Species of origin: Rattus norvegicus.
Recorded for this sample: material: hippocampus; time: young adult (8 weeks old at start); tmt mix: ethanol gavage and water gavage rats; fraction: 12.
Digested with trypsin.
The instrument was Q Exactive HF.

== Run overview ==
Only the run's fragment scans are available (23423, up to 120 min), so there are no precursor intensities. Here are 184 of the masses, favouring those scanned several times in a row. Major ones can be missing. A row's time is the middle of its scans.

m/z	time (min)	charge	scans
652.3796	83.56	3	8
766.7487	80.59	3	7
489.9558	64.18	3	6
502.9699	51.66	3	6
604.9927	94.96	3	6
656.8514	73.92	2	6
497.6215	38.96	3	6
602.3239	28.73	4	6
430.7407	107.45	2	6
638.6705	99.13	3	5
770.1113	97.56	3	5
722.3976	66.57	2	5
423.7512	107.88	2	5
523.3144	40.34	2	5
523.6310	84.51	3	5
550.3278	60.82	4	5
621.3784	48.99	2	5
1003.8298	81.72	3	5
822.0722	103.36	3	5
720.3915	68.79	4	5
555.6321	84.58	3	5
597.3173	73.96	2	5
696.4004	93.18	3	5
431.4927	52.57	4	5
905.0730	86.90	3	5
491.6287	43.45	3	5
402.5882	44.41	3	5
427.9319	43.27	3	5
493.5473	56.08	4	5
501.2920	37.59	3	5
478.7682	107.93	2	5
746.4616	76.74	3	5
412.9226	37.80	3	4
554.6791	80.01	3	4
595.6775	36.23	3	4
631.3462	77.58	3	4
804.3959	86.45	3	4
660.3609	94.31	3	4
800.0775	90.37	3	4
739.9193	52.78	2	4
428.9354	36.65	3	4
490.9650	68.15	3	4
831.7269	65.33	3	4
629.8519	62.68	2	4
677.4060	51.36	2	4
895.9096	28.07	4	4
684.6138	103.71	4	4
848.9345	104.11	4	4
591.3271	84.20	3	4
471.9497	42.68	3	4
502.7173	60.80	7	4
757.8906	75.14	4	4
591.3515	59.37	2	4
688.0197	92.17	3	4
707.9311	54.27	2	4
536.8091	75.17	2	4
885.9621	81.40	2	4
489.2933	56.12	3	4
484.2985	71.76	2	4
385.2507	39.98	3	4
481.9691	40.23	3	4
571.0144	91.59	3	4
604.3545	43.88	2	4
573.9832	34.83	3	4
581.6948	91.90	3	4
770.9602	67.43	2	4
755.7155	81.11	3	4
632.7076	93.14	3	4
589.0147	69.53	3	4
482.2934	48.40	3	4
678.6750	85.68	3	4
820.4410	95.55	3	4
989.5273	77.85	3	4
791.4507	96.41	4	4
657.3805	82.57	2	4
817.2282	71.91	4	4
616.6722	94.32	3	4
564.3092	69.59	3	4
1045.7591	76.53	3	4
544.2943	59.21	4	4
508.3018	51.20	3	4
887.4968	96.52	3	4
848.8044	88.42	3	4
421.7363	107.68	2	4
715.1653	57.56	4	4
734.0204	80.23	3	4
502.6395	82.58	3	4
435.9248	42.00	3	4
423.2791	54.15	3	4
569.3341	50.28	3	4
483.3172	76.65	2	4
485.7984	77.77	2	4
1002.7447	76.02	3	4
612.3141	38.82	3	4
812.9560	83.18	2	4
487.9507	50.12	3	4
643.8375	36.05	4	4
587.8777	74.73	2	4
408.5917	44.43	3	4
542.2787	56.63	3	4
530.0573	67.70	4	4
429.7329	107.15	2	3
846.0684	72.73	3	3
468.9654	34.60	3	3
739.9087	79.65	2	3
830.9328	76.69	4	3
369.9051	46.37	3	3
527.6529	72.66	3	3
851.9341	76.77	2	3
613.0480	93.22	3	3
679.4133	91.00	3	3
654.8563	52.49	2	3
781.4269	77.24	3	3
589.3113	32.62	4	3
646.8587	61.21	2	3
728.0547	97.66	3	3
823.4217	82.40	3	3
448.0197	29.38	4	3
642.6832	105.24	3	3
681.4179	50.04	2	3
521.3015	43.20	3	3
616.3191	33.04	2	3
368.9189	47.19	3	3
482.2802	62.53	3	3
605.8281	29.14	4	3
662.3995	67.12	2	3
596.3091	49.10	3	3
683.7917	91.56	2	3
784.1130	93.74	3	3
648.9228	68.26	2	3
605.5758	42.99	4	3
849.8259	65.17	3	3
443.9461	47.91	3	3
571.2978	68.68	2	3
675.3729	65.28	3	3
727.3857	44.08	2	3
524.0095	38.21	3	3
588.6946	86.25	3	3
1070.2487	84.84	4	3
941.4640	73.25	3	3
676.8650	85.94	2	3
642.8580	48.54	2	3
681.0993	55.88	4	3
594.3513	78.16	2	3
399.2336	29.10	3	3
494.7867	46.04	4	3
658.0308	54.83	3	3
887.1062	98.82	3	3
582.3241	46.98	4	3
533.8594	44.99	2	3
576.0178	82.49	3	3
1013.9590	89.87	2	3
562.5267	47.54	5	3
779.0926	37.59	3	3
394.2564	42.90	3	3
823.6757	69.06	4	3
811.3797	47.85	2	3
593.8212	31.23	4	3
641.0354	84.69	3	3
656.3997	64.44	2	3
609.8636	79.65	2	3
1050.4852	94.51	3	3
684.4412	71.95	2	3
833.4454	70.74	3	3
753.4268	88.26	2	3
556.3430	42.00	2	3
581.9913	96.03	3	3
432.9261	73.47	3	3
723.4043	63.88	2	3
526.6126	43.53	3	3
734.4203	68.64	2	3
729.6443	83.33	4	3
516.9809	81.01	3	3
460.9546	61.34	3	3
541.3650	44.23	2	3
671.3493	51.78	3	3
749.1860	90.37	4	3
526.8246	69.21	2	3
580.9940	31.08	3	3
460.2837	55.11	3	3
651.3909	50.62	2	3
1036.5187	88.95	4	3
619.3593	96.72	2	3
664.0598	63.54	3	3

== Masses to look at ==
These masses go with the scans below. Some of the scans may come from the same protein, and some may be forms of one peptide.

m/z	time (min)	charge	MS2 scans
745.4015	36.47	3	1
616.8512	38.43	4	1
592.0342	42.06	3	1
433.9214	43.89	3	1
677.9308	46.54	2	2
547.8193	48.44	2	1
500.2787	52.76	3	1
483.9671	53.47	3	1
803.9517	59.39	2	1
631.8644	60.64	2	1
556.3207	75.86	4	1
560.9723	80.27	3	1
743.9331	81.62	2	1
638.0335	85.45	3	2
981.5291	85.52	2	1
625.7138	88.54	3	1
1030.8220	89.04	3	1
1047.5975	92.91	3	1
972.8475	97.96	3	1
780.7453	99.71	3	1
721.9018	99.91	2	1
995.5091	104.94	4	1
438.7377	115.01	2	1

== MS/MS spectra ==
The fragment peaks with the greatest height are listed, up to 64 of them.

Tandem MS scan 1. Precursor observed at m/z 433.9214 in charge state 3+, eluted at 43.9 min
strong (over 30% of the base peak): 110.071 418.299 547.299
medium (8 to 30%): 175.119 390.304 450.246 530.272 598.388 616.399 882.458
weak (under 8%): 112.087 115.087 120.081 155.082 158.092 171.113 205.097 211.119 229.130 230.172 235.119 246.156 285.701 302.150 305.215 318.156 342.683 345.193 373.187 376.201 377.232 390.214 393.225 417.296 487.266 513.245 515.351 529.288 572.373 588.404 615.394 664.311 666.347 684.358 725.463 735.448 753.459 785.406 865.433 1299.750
Peptide matches:
1. [TMTpro]-LPTHPGFAR | 99%
From: Ankyrin 3 (Ank3, A0ABK0M8U1)
Peak assignments:
ion	m/z
Imm-H	110.071
Imm-R-NH3	112.087
Imm-F	120.081
int(PG)	155.082
y1-NH3	158.092
y1	175.119
int(GF)	205.097
y2-NH3	229.130
int(HP)	235.119
y2	246.156
int(PGF)	302.150
whole tag	305.215
y6++	342.683
int(PGFA)	373.187
y3-NH3	376.201
b4++	377.232
a1	390.304
y3	393.225
b1	418.299
y4	450.246
b2	515.351
y5-NH3	530.272
y5	547.299
a3	588.404
b3-H2O	598.388
b3	616.399
y6	684.358
a4	725.463
b4-H2O	735.448
b4	753.459
y7	785.406
y8-NH3	865.433
y8	882.458
parent	1299.750

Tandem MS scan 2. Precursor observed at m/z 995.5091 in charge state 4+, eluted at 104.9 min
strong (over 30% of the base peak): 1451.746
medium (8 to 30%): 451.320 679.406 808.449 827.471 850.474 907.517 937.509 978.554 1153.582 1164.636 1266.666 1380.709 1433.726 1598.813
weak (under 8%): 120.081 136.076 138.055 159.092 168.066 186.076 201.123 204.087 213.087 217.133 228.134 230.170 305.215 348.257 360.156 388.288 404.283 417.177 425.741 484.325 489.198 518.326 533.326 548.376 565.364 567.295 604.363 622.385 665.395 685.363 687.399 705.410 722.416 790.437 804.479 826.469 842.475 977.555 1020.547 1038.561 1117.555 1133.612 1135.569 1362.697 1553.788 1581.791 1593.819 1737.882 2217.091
Peptide matches:
1. [TMTpro]-VNFGQSTDLNAFVGAVSMTAADSNLWAVEGGNK[TMTpro] | 99%
From: Prenylcysteine oxidase 1 (Pcyox1, Q99ML5)
Peak assignments:
ion	m/z
Imm-F	120.081
Imm-W	159.092
int(LN)	228.134
whole tag	305.215
b1	404.283
y1	451.320
b2	518.326
y2	565.364
y3	622.385
b3	665.395
y4	679.406
b4	722.416
y5-H2O	790.437
y5	808.449
b5	850.474
y6	907.517
b6	937.509
y7	978.554
b7-H2O	1020.547
b7	1038.561
b8-H2O	1135.569
b8	1153.582
y8	1164.636
b9	1266.666
b10-H2O	1362.697
b10	1380.709
b11-H2O	1433.726
b11	1451.746
b12-NH3	1581.791
y12	1593.819
b12	1598.813
b14-NH3	1737.882

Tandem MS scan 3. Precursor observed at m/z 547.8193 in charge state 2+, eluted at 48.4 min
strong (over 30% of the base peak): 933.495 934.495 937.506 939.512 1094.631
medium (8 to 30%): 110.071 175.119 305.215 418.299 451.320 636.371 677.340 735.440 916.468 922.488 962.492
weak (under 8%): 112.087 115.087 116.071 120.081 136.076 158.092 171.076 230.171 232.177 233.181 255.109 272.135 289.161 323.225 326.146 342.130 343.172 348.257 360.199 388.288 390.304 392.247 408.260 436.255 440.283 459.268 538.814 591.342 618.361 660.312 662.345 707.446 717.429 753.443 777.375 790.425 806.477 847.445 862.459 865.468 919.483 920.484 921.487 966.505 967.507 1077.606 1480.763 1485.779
Peptide matches:
1. [TMTpro]-IMSVANR | 99%
From: Triple functional domain protein (Trio, F1M0Z1)
Peak assignments:
ion	m/z
Imm-R-NH3	112.087
y1-NH3	158.092
y1	175.119
y2-NH3	272.135
y2	289.161
whole tag	305.215
y3-NH3	343.172
y3	360.199
a1	390.304
b1	418.299
y4	459.268
parent-H2O++	538.814
b3-H2O	618.361
b3	636.371
y6-NH3	660.312
y6	677.340
a4	707.446
b4-H2O	717.429
b4	735.440
b5	806.477
parent	1094.631

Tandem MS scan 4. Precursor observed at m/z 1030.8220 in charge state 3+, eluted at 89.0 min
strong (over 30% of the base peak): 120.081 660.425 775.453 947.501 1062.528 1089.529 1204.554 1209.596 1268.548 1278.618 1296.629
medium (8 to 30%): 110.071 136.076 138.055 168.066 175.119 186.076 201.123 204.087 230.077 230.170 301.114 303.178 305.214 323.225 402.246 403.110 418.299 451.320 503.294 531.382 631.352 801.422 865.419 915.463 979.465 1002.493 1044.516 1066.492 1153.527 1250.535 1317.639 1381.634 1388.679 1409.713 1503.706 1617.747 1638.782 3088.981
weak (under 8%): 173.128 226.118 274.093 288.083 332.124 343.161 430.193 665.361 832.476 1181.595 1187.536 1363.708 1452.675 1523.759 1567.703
Peptide matches:
1. [TMTpro]-LLEDGDDFSLNDALDSSNSM[Oxidation]QTVQR | 99%
From: Keratin, type I cytoskeletal 18 (Krt18, Q5BJY9) (or a close relative)
Peak assignments:
ion	m/z
Imm-F	120.081
int(SL-CO)	173.128
y1	175.119
int(SL)	201.123
int(ND)	230.077
int(DGD)	288.083
int(NDA)	301.114
y2	303.178
whole tag	305.214
int(LND)	343.161
y3	402.246
int(DGDD)	403.110
b1	418.299
int(SLND)	430.193
y4	503.294
b2	531.382
y5	631.352
b3	660.425
b4	775.453
y7-CH4SO	801.422
b5	832.476
y7	865.419
y8-CH4SO	915.463
b6	947.501
y8	979.465
y9-CH4SO	1002.493
b7-H2O	1044.516
b7	1062.528
y9	1066.492
y10-CH4SO	1089.529
y10	1153.527
a8	1181.595
y11-CH4SO	1204.554
b8	1209.596
y11-H2O	1250.535
y11	1268.548
b9-H2O	1278.618
b9	1296.629
y12-CH4SO	1317.639
y12	1381.634
y13-CH4SO	1388.679
b10	1409.713
y13	1452.675
y14-CH4SO	1503.706
b11	1523.759
y14	1567.703
y15-CH4SO	1617.747
b12	1638.782

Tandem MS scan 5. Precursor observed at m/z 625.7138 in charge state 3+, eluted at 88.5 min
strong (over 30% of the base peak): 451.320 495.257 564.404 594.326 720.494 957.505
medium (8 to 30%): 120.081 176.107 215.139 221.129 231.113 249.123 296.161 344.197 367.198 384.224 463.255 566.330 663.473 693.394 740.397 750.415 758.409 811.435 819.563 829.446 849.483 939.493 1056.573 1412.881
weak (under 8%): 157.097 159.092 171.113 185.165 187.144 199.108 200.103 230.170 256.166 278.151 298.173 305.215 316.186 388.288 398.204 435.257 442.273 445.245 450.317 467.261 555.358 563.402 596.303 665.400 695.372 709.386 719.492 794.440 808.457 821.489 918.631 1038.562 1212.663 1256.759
Peptide matches:
1. FTITPPTAQVVGVLK[TMTpro] | 99%
From: F-actin-capping protein subunit alpha-1 (Capza1, B2GUZ5)
Peak assignments:
ion	m/z
Imm-F	120.081
int(VG)	157.097
int(TP-CO)	171.113
int(TI-CO)	187.144
int(TP)	199.108
int(AQ)	200.103
int(TI)	215.139
a2	221.129
b2-H2O	231.113
b2	249.123
int(VVG)	256.166
int(TPP-H2O)	278.151
int(TPP)	296.161
whole tag	305.215
int(TIT)	316.186
b3-H2O	344.197
int(PPTA)	367.198
int(QVVG)	384.224
int(PTAQ)	398.204
a4	435.257
b4-H2O	445.245
y1	451.320
b4	463.255
int(PPTAQ)	495.257
y2	564.404
int(PPTAQV)	594.326
y3	663.473
y4	720.494
b7-H2O	740.397
b7	758.409
b8-H2O	811.435
y5	819.563
b8	829.446
y6	918.631
b9-H2O	939.493
b9	957.505
b10-H2O	1038.562
b10	1056.573
b12	1212.663
y11	1412.881

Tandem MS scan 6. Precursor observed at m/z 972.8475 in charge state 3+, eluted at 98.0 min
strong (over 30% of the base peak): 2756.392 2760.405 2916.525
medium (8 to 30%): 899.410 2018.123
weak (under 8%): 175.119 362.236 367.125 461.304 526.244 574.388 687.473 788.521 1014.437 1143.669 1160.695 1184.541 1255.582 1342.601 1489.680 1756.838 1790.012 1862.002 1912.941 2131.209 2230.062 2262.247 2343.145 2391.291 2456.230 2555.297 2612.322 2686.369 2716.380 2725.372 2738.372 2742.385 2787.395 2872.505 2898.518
Peptide matches:
1. [TMTpro]-GVILTSERPGIFSAGLDLMEMYGR | 99%
From: Enoyl-CoA delta isomerase 1, mitochondrial (Eci1, P23965)
Peak assignments:
ion	m/z
y1	175.119
b1	362.236
b2	461.304
y4	526.244
b3	574.388
b4	687.473
b5	788.521
y7	899.410
y8	1014.437
b8-NH3	1143.669
b8	1160.695
y10	1184.541
y11	1255.582
y12	1342.601
y13	1489.680
y16	1756.838
b15	1790.012
y17	1912.941
b17	2018.123
b18	2131.209
y20	2230.062
b19	2262.247
y21	2343.145
b20	2391.291
y22	2456.230
y23	2555.297
b23-NH3	2725.372
parent	2916.525

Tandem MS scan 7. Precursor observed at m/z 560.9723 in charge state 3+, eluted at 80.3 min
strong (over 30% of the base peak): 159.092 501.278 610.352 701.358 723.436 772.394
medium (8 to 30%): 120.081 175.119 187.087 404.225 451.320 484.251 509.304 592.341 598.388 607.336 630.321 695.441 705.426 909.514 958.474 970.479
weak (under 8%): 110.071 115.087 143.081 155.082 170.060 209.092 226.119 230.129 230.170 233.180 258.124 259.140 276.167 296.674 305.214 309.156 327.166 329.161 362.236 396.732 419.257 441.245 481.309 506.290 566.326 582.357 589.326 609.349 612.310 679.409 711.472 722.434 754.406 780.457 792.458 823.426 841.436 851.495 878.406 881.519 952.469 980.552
Peptide matches:
1. [TMTpro]-GFTLWAAEPGATR | 99%
From: Alpha-1-syntrophin (Snta1, A0A8J8Y1B9)
Peak assignments:
ion	m/z
int(AA-CO)	115.087
Imm-F	120.081
int(AA)	143.081
int(PG)	155.082
Imm-W	159.092
y1	175.119
int(PGA)	226.119
int(WA-CO)	230.129
int(WA)	258.124
y2-NH3	259.140
y2	276.167
whole tag	305.214
int(PGAT)	327.166
int(WAA)	329.161
b1	362.236
y4	404.225
a2	481.309
y5-NH3	484.251
y5	501.278
b2	509.304
a3	582.357
b3-H2O	592.341
b3	610.352
y6-H2O	612.310
y6	630.321
a4	695.441
y7	701.358
b4-H2O	705.426
b4	723.436
y8	772.394
a5	881.519
b5	909.514
y9	958.474
b6	980.552
Looks chimeric with: [TMTpro]-NSTFSELFK[TMTpro], 3+, precursor 560.99. Ions: y1 451.320, b2 506.290, y2 598.388, b3 607.336, y3 711.472, b4 754.406, b5 841.436, b6 970.479

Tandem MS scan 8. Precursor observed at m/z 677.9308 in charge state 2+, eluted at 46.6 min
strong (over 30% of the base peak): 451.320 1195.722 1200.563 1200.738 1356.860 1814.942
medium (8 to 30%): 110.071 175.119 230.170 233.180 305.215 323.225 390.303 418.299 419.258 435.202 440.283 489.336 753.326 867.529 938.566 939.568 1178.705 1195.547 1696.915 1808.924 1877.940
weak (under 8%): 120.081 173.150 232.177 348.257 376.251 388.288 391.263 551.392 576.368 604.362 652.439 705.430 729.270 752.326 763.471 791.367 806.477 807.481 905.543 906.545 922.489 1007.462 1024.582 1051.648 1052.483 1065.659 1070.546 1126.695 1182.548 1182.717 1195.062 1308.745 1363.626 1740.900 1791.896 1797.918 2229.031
Peptide matches: unidentified

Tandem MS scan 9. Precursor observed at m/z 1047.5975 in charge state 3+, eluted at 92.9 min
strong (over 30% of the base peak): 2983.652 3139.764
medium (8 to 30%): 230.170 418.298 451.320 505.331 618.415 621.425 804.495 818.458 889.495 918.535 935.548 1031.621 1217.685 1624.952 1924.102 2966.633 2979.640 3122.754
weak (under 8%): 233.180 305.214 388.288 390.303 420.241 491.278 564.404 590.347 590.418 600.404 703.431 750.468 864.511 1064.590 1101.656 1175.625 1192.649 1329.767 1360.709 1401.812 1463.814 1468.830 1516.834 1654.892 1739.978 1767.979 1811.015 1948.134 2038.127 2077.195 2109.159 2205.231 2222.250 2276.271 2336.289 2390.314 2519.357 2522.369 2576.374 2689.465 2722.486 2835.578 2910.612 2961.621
Peptide matches:
1. [TMTpro]-LSIWNIADIADK[TMTpro]QEANEGLK[TMTpro] | 99%
From: WD repeat-containing protein 7 (Wdr7, Q9ERH3)
Peak assignments:
ion	m/z
whole tag	305.214
a1	390.303
b1	418.298
y1	451.320
b2	505.331
y2	564.404
a3	590.418
b3-H2O	600.404
b3	618.415
y3	621.425
y4	750.468
b4	804.495
y5	864.511
b5	918.535
y6	935.548
b6	1031.621
y7	1064.590
y8-NH3	1175.625
y8	1192.649
b8	1217.685
b10	1401.812
b11	1516.834
y9	1624.952
y10	1739.978
y11	1811.015
y12	1924.102
b13	2077.195
y15-H2O	2205.231

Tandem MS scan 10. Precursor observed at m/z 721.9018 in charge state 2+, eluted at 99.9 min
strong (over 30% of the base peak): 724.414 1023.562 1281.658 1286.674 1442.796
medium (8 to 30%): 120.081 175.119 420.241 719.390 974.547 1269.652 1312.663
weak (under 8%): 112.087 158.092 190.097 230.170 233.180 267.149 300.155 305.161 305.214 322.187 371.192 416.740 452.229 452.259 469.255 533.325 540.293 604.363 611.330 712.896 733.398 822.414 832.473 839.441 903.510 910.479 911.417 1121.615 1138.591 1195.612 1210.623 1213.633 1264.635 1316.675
Peptide matches:
1. [TMTpro]-DLADIAAFFR | 99%
From: Triple functional domain protein (Trio, F1M0Z1)
Peak assignments:
ion	m/z
Imm-R-NH3	112.087
Imm-F	120.081
y1-NH3	158.092
y1	175.119
int(LAD)	300.155
y2-NH3	305.161
whole tag	305.214
y2	322.187
int(ADIA)	371.192
b1	420.241
y3-NH3	452.229
y3	469.255
b2	533.325
y4	540.293
b3	604.363
y5	611.330
parent-H2O++	712.896
b4	719.390
y6	724.414
y7-NH3	822.414
b5	832.473
y7	839.441
b6	903.510
y8	910.479
b7	974.547
y9	1023.562
b8	1121.615
parent	1442.796

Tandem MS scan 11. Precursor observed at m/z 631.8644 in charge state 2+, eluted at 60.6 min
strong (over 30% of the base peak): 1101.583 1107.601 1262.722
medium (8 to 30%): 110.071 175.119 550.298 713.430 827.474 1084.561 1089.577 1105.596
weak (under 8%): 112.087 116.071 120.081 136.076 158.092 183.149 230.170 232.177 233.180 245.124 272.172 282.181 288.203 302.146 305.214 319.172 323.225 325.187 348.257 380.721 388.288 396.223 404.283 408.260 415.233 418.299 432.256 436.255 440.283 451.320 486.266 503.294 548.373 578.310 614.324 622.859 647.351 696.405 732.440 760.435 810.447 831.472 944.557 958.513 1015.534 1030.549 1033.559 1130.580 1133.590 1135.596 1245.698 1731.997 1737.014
Peptide matches:
1. [TMTpro]-MNPIALGSR | 99%
From: BCAS3 microtubule associated cell migration factor (Bcas3, A0A8I6GK77)
Peak assignments:
ion	m/z
Imm-R-NH3	112.087
y1-NH3	158.092
y1	175.119
y2-NH3	245.124
y3-NH3	302.146
whole tag	305.214
y3	319.172
a1	408.260
y4-NH3	415.233
y4	432.256
b1	436.255
y5-NH3	486.266
y5	503.294
b2	550.298
parent-H2O++	622.859
b3	647.351
y7-NH3	696.405
y7	713.430
a4	732.440
b4	760.435
y8-NH3	810.447
y8	827.474
b5	831.472
b6	944.557
parent	1262.722

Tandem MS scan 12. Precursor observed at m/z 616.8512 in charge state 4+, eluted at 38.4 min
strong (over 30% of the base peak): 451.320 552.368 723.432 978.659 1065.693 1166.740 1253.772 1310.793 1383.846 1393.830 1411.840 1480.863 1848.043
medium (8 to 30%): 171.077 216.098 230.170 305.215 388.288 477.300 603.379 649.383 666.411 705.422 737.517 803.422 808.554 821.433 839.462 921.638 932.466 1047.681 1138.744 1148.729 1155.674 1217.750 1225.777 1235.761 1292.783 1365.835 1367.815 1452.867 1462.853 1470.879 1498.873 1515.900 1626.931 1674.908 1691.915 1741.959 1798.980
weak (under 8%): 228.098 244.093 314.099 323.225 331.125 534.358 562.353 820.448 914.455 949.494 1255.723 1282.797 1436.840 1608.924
Peptide matches:
1. [TMTpro]-K[TMTpro]ALGSTSGTSQDGNTK[TMTpro] | 99%
From: Triple functional domain protein (Trio, F1M0Z1)
Peak assignments:
ion	m/z
int(SQ)	216.098
int(QD)	244.093
whole tag	305.215
int(SQD)	331.125
y1	451.320
y2-H2O	534.358
y2	552.368
y3-NH3	649.383
y3	666.411
y4-H2O	705.422
y4	723.432
b1	737.517
b2	808.554
y5-H2O	820.448
y5-NH3	821.433
b3	921.638
y6-NH3	949.494
b4	978.659
b5-H2O	1047.681
b5	1065.693
a6	1138.744
b6-H2O	1148.729
b6	1166.740
a7	1225.777
b7-H2O	1235.761
b7	1253.772
a8	1282.797
b8-H2O	1292.783
b8	1310.793
a9	1383.846
b9-H2O	1393.830
b9	1411.840
a10	1470.879
b10-H2O	1480.863
b10	1498.873
b11-H2O	1608.924
b11	1626.931
b12	1741.959
b13	1798.980

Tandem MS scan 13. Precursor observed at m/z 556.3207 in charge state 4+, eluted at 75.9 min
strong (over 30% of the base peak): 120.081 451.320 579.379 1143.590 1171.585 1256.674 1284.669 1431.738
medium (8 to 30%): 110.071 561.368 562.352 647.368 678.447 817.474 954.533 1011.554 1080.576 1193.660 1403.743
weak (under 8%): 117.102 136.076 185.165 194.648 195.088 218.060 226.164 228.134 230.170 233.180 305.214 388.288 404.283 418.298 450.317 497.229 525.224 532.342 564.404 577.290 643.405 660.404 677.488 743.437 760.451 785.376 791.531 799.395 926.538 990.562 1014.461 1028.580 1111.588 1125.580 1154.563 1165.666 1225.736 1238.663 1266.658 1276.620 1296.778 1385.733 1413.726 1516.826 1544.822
Peptide matches:
1. [TMTpro]-VQDLGHGC[Carbamidomethyl]IFLVQK[TMTpro] | 99%
From: Talin 2 (Tln2, D3ZA84)
Peak assignments:
ion	m/z
Imm-H	110.071
Imm-F	120.081
int(GH)	195.088
int(GC[Carbamidomethyl])	218.060
y1++	226.164
int(VQ)	228.134
whole tag	305.214
b1	404.283
y1	451.320
b2	532.342
y2-H2O	561.368
y2-NH3	562.352
b8-H2O++	577.290
y2	579.379
b3	647.368
y3	678.447
b4	760.451
y4	791.531
b5	817.474
a6	926.538
b6	954.533
b7	1011.554
a8	1143.590
b8-NH3	1154.563
b8	1171.585
a9	1256.674
b9-H2O	1266.658
b9	1284.669
a10	1403.743
b10-H2O	1413.726
b10	1431.738
a11	1516.826
b11	1544.822

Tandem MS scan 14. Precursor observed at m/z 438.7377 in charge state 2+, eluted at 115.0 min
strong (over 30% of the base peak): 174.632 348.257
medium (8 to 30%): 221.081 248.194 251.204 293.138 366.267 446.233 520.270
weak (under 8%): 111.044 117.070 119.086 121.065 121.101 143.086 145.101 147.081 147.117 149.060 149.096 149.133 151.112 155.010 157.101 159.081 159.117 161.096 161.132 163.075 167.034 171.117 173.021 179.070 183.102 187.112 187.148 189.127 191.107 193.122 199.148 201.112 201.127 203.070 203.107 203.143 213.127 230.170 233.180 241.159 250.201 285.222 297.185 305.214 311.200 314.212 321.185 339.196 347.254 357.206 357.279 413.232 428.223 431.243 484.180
Peptide matches: no confident match

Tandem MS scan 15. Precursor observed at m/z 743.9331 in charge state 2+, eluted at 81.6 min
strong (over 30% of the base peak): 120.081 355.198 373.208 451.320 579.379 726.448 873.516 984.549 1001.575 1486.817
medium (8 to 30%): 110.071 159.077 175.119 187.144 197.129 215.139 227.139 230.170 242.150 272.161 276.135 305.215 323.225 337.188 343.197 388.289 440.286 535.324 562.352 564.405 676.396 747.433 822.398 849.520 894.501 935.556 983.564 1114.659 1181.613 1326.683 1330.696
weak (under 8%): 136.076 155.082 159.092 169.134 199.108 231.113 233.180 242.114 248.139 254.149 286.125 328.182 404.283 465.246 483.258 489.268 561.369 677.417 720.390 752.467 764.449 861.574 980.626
Peptide matches:
1. SALTIQFFQK[TMTpro] | 99%
From: Ras-related protein M-Ras (Mras, P97538)
Peak assignments:
ion	m/z
Imm-F	120.081
b2	159.077
int(LT-CO)	187.144
int(LT-H2O)	197.129
int(LT)	215.139
int(IQ)	242.150
int(QF-CO)	248.139
b3-H2O	254.149
b3	272.161
int(QF)	276.135
whole tag	305.215
int(TIQ)	343.197
b4-H2O	355.198
b4	373.208
y1	451.320
y2-H2O	561.369
y2-NH3	562.352
y2	579.379
y3	726.448
y4	873.516
y5-NH3	984.549
y5	1001.575
y6	1114.659

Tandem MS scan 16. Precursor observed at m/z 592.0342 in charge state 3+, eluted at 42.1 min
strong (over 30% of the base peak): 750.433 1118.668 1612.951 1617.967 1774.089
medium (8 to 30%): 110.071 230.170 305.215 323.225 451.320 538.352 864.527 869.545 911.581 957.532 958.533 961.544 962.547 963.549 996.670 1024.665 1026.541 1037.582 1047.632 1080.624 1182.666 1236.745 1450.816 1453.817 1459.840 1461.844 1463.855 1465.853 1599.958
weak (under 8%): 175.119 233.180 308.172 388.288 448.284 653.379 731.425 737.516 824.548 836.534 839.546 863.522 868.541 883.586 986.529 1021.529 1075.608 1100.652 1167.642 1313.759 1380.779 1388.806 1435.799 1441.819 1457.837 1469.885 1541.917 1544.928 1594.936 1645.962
Peptide matches:
1. [TMTpro]-K[TMTpro]SSLPN[Deamidated]SK[TMTpro] | 99%
From: protein-tyrosine-phosphatase (Ptprd, A0ABK0LD14)
Peak assignments:
ion	m/z
whole tag	305.215
y1	451.320
y2	538.352
y3	653.379
b1	737.516
y4	750.433
b2	824.548
y5	863.522
a3	883.586
b3	911.581
a4	996.670
b4	1024.665
y7	1037.582
b6	1236.745
parent	1774.089

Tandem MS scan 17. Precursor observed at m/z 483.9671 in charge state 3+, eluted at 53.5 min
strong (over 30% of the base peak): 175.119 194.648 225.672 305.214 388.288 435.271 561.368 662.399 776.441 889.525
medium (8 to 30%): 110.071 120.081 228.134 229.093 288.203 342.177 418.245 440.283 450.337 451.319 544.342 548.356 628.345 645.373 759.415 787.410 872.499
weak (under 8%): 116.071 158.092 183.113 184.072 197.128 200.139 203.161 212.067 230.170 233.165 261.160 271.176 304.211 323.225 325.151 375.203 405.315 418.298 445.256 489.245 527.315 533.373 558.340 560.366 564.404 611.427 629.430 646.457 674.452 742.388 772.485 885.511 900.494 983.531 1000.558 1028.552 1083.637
Peptide matches:
1. K[TMTpro]QINNIFLR | 90%
2. [TMTpro]-KQINNIFLR | 10%
From: Serine/threonine-protein phosphatase 2A 56 kDa regulatory subunit (Ppp2r5e, A0ABK0LBC2)
Peak assignments for the leading candidate:
ion	m/z
Imm-F	120.081
y1-NH3	158.092
y1	175.119
int(IN-CO)	200.139
int(IN)	228.134
int(NN)	229.093
int(IF-CO)	233.165
int(IF)	261.160
y2-NH3	271.176
y2	288.203
whole tag	305.214
int(INN)	342.177
int(NIF)	375.203
a1	405.315
y3-NH3	418.245
y3	435.271
int(NNIF)	489.245
a2	533.373
b2-NH3	544.342
y4	548.356
b2	561.368
y5-NH3	645.373
a3	646.457
y5	662.399
b3	674.452
y6-NH3	759.415
y6	776.441
y7-NH3	872.499
b5-NH3	885.511
y7	889.525
y8-NH3	1000.558

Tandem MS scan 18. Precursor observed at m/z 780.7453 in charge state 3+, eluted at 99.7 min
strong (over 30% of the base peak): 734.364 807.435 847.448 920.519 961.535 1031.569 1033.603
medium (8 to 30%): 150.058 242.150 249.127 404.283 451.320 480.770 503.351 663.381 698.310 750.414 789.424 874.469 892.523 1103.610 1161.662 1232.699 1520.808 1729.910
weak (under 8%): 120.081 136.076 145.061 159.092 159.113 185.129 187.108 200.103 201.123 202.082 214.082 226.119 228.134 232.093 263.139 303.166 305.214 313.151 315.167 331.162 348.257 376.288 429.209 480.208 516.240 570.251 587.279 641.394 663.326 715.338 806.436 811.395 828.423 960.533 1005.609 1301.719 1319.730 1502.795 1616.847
Peptide matches:
1. [TMTpro]-VVC[Carbamidomethyl]SGLLQASNSNLISGSVM | 99%
From: Prenylcysteine oxidase 1 (Pcyox1, Q99ML5)
Peak assignments:
ion	m/z
int(SG)	145.061
y1	150.058
int(SV-CO)	159.113
int(SV)	187.108
int(QA)	200.103
int(IS)	201.123
int(SN)	202.082
int(SGS-H2O)	214.082
int(NL)	228.134
int(SGS)	232.093
int(LQ)	242.150
y2	249.127
whole tag	305.214
int(SNL)	315.167
int(SGSV)	331.162
a1	376.288
b1	404.283
int(NSNL)	429.209
y5	480.208
b2	503.351
b3	663.381
b4	750.414
b5-H2O	789.424
b5	807.435
a6	892.523
b6	920.519
a7	1005.609
b7	1033.603
b8	1161.662
b9	1232.699
b10-H2O	1301.719
b10	1319.730
b12-H2O	1502.795
b12	1520.808
b13-H2O	1616.847
b14-H2O	1729.910

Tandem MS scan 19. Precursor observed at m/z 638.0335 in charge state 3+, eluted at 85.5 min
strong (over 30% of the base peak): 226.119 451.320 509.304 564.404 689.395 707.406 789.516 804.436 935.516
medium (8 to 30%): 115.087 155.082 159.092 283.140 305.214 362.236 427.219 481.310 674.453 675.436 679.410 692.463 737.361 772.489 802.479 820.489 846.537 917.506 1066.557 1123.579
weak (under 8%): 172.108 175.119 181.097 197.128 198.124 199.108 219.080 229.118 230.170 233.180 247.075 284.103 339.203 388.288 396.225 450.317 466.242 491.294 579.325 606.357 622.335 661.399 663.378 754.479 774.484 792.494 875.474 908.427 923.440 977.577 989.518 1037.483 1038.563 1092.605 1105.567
Peptide matches:
1. [TMTpro]-GFPTIDMGPQLK[TMTpro] | 99%
From: protein-tyrosine-phosphatase (Ptprd, A0ABK0LD14)
Peak assignments:
ion	m/z
int(GP)	155.082
int(PT-H2O)	181.097
int(PQ-CO)	198.124
int(PT)	199.108
int(DM-CO)	219.080
int(PQ)	226.119
int(ID)	229.118
int(DM)	247.075
int(GPQ)	283.140
whole tag	305.214
int(PQL)	339.203
b1	362.236
int(GPQL)	396.225
int(PTID)	427.219
y1	451.320
a2	481.310
b2-H2O	491.294
b2	509.304
y2	564.404
b3	606.357
y3-H2O	674.453
y3-NH3	675.436
a4	679.410
b4-H2O	689.395
y3	692.463
b4	707.406
y4-NH3	772.489
y4	789.516
a5	792.494
b5-H2O	802.479
b5	820.489
y5	846.537
b6-H2O	917.506
b6	935.516
y6	977.577
a7	1038.563
b7	1066.557
y7	1092.605
b8-H2O	1105.567
b8	1123.579

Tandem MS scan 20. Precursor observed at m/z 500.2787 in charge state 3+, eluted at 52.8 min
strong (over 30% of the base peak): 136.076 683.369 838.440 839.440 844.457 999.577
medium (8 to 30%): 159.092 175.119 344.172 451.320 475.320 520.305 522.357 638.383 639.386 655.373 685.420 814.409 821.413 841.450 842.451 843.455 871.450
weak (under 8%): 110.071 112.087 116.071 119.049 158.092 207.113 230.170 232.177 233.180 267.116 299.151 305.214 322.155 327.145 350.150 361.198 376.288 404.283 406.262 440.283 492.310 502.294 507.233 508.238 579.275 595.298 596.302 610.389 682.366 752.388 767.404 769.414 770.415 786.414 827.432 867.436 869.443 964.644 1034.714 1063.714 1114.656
Peptide matches:
1. [TMTpro]-TNYMYAK[TMTpro] | 99%
From: Neuronal pentraxin-1 (Nptx1, P47971)
Peak assignments:
ion	m/z
Imm-Y	136.076
whole tag	305.214
b1	406.262
y1	451.320
a2	492.310
b2-H2O	502.294
b2	520.305
y2	522.357
a3	655.373
b3	683.369
y3	685.420
a4	786.414
b4	814.409

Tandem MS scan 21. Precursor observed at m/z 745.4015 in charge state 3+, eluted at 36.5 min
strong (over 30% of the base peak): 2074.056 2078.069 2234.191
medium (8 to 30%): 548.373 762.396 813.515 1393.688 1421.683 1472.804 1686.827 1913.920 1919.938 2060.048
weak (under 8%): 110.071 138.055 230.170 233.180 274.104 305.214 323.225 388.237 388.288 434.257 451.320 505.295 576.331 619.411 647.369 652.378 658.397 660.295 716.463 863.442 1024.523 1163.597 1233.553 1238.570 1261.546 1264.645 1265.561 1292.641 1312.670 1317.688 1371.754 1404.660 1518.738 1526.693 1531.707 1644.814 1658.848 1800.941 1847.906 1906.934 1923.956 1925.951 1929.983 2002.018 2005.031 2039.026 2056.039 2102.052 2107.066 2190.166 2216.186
Peptide matches:
1. [TMTpro]-EAAADTSGREEPPAPK[TMTpro] | 99%
From: Formin-like 1 (Fmnl1, A0A0G2JYU6)
Peak assignments:
ion	m/z
whole tag	305.214
b1	434.257
y1	451.320
b2	505.295
y2	548.373
b3	576.331
y3	619.411
b4	647.369
y4	716.463
b5	762.396
y5	813.515
b6	863.442
b9	1163.597
a10	1264.645
b10	1292.641
y10	1371.754
a11	1393.688
b11-NH3	1404.660
b11	1421.683
y11	1472.804
b12	1518.738
b14	1686.827
y15	1800.941
parent	2234.191

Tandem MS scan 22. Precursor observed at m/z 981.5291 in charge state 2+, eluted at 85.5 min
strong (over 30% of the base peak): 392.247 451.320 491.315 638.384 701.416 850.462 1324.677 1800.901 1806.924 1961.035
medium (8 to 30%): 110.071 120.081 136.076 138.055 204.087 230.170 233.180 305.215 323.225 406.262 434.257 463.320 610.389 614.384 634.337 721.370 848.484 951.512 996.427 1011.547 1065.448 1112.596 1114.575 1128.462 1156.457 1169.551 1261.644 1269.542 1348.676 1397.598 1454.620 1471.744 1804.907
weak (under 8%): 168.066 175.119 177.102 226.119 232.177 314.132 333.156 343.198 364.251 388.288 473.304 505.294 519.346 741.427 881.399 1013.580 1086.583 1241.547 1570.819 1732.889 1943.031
Peptide matches:
1. [TMTpro]-SVFPDTYFSYK[TMTpro] | 99%
From: Ankyrin 3 (Ank3, A0ABK0M8U1)
Peak assignments:
ion	m/z
Imm-F	120.081
Imm-Y	136.076
whole tag	305.215
int(PDT)	314.132
a1	364.251
b1	392.247
y1	451.320
a2	463.320
b2-H2O	473.304
b2	491.315
a3	610.389
y2	614.384
b3	638.384
y3	701.416
y4	848.484
b5	850.462
b6	951.512
y5	1011.547
a7	1086.583
y6	1112.596
b7	1114.575
b8	1261.644
y8	1324.677
b9	1348.676
y9	1471.744
y10	1570.819

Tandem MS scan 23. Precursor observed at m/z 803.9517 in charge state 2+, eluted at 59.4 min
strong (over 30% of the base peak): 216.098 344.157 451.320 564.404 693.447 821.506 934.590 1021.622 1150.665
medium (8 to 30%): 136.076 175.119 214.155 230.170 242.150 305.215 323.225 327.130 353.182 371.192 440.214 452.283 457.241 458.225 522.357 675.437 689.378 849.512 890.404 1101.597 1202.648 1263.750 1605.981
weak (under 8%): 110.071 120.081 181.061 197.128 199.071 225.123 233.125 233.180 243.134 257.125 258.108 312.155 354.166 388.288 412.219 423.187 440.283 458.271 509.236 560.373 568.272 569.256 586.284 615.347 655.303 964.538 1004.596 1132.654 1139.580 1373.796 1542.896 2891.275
Peptide matches:
1. SQQLESLQEIK[TMTpro] | 99%
From: Rab GTPase-binding effector protein 1 (Rabep1, O35550)
Peak assignments:
ion	m/z
b2-NH3	199.071
int(QL-CO)	214.155
b2	216.098
int(LE-H2O)	225.123
int(QL)	242.150
int(LE)	243.134
int(QQ)	257.125
int(QE)	258.108
whole tag	305.215
b3-NH3	327.130
b3	344.157
int(QLE-H2O)	353.182
int(QLE)	371.192
b4-NH3	440.214
y1	451.320
b4	457.241
int(QLES)	458.225
y2	564.404
b5-H2O	568.272
b5-NH3	569.256
b5	586.284
b6-H2O	655.303
y3-H2O	675.437
y3	693.447
y4	821.506
y5	934.590
y6-NH3	1004.596
y6	1021.622
y7-H2O	1132.654
y7	1150.665
y8	1263.750
y9-H2O	1373.796

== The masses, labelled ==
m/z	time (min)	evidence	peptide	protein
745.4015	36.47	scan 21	[TMTpro]-EAAADTSGREEPPAPK[TMTpro]	Fmnl1
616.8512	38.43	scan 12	[TMTpro]-K[TMTpro]ALGSTSGTSQDGNTK[TMTpro]	Trio
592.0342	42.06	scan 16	[TMTpro]-K[TMTpro]SSLPN[Deamidated]SK[TMTpro]	Ptprd
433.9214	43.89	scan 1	[TMTpro]-LPTHPGFAR	Ank3
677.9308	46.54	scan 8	no label	-
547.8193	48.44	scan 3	[TMTpro]-IMSVANR	Trio
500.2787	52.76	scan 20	[TMTpro]-TNYMYAK[TMTpro]	Nptx1
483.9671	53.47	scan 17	K[TMTpro]QINNIFLR (site uncertain)	Ppp2r5e
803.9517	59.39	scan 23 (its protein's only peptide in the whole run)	SQQLESLQEIK[TMTpro]	Rabep1 (rests on one peptide)
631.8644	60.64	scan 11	[TMTpro]-MNPIALGSR	Bcas3
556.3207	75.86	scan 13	[TMTpro]-VQDLGHGC[Carbamidomethyl]IFLVQK[TMTpro]	Tln2
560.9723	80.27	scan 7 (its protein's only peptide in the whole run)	[TMTpro]-GFTLWAAEPGATR	Snta1 (rests on one peptide)
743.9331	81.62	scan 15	SALTIQFFQK[TMTpro]	Mras
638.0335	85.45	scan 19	[TMTpro]-GFPTIDMGPQLK[TMTpro]	Ptprd
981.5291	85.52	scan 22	[TMTpro]-SVFPDTYFSYK[TMTpro]	Ank3
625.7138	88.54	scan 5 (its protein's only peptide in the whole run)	FTITPPTAQVVGVLK[TMTpro]	Capza1 (rests on one peptide)
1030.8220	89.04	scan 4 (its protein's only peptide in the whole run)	[TMTpro]-LLEDGDDFSLNDALDSSNSM[Oxidation]QTVQR	Krt18 (or a close relative) (rests on one peptide)
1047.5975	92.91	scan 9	[TMTpro]-LSIWNIADIADK[TMTpro]QEANEGLK[TMTpro]	Wdr7
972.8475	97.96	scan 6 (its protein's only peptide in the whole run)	[TMTpro]-GVILTSERPGIFSAGLDLMEMYGR	Eci1 (rests on one peptide)
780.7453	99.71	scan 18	[TMTpro]-VVC[Carbamidomethyl]SGLLQASNSNLISGSVM	Pcyox1
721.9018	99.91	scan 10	[TMTpro]-DLADIAAFFR	Trio
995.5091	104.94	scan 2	[TMTpro]-VNFGQSTDLNAFVGAVSMTAADSNLWAVEGGNK[TMTpro]	Pcyox1
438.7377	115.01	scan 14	no label	-

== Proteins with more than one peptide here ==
- Scans 1 and 22: 2 peptides of Ankyrin 3 (Ank3, A0ABK0M8U1). These scans cover residues 2709-2717 and 3451-3461 of its 4292 residues.
- Scans 2 and 18: 2 peptides of Prenylcysteine oxidase 1 (Pcyox1, Q99ML5). These scans cover residues 223-275 of its 504 residues.
- Scans 3, 10 and 12: 3 peptides of Triple functional domain protein (Trio, F1M0Z1). These scans cover residues 42-51, 401-407 and 2424-2439 of its 3100 residues.
- Scans 16 and 19: 2 peptides of protein-tyrosine-phosphatase (Ptprd, A0ABK0LD14). These scans cover residues 131-142 and 1304-1311 of its 1929 residues.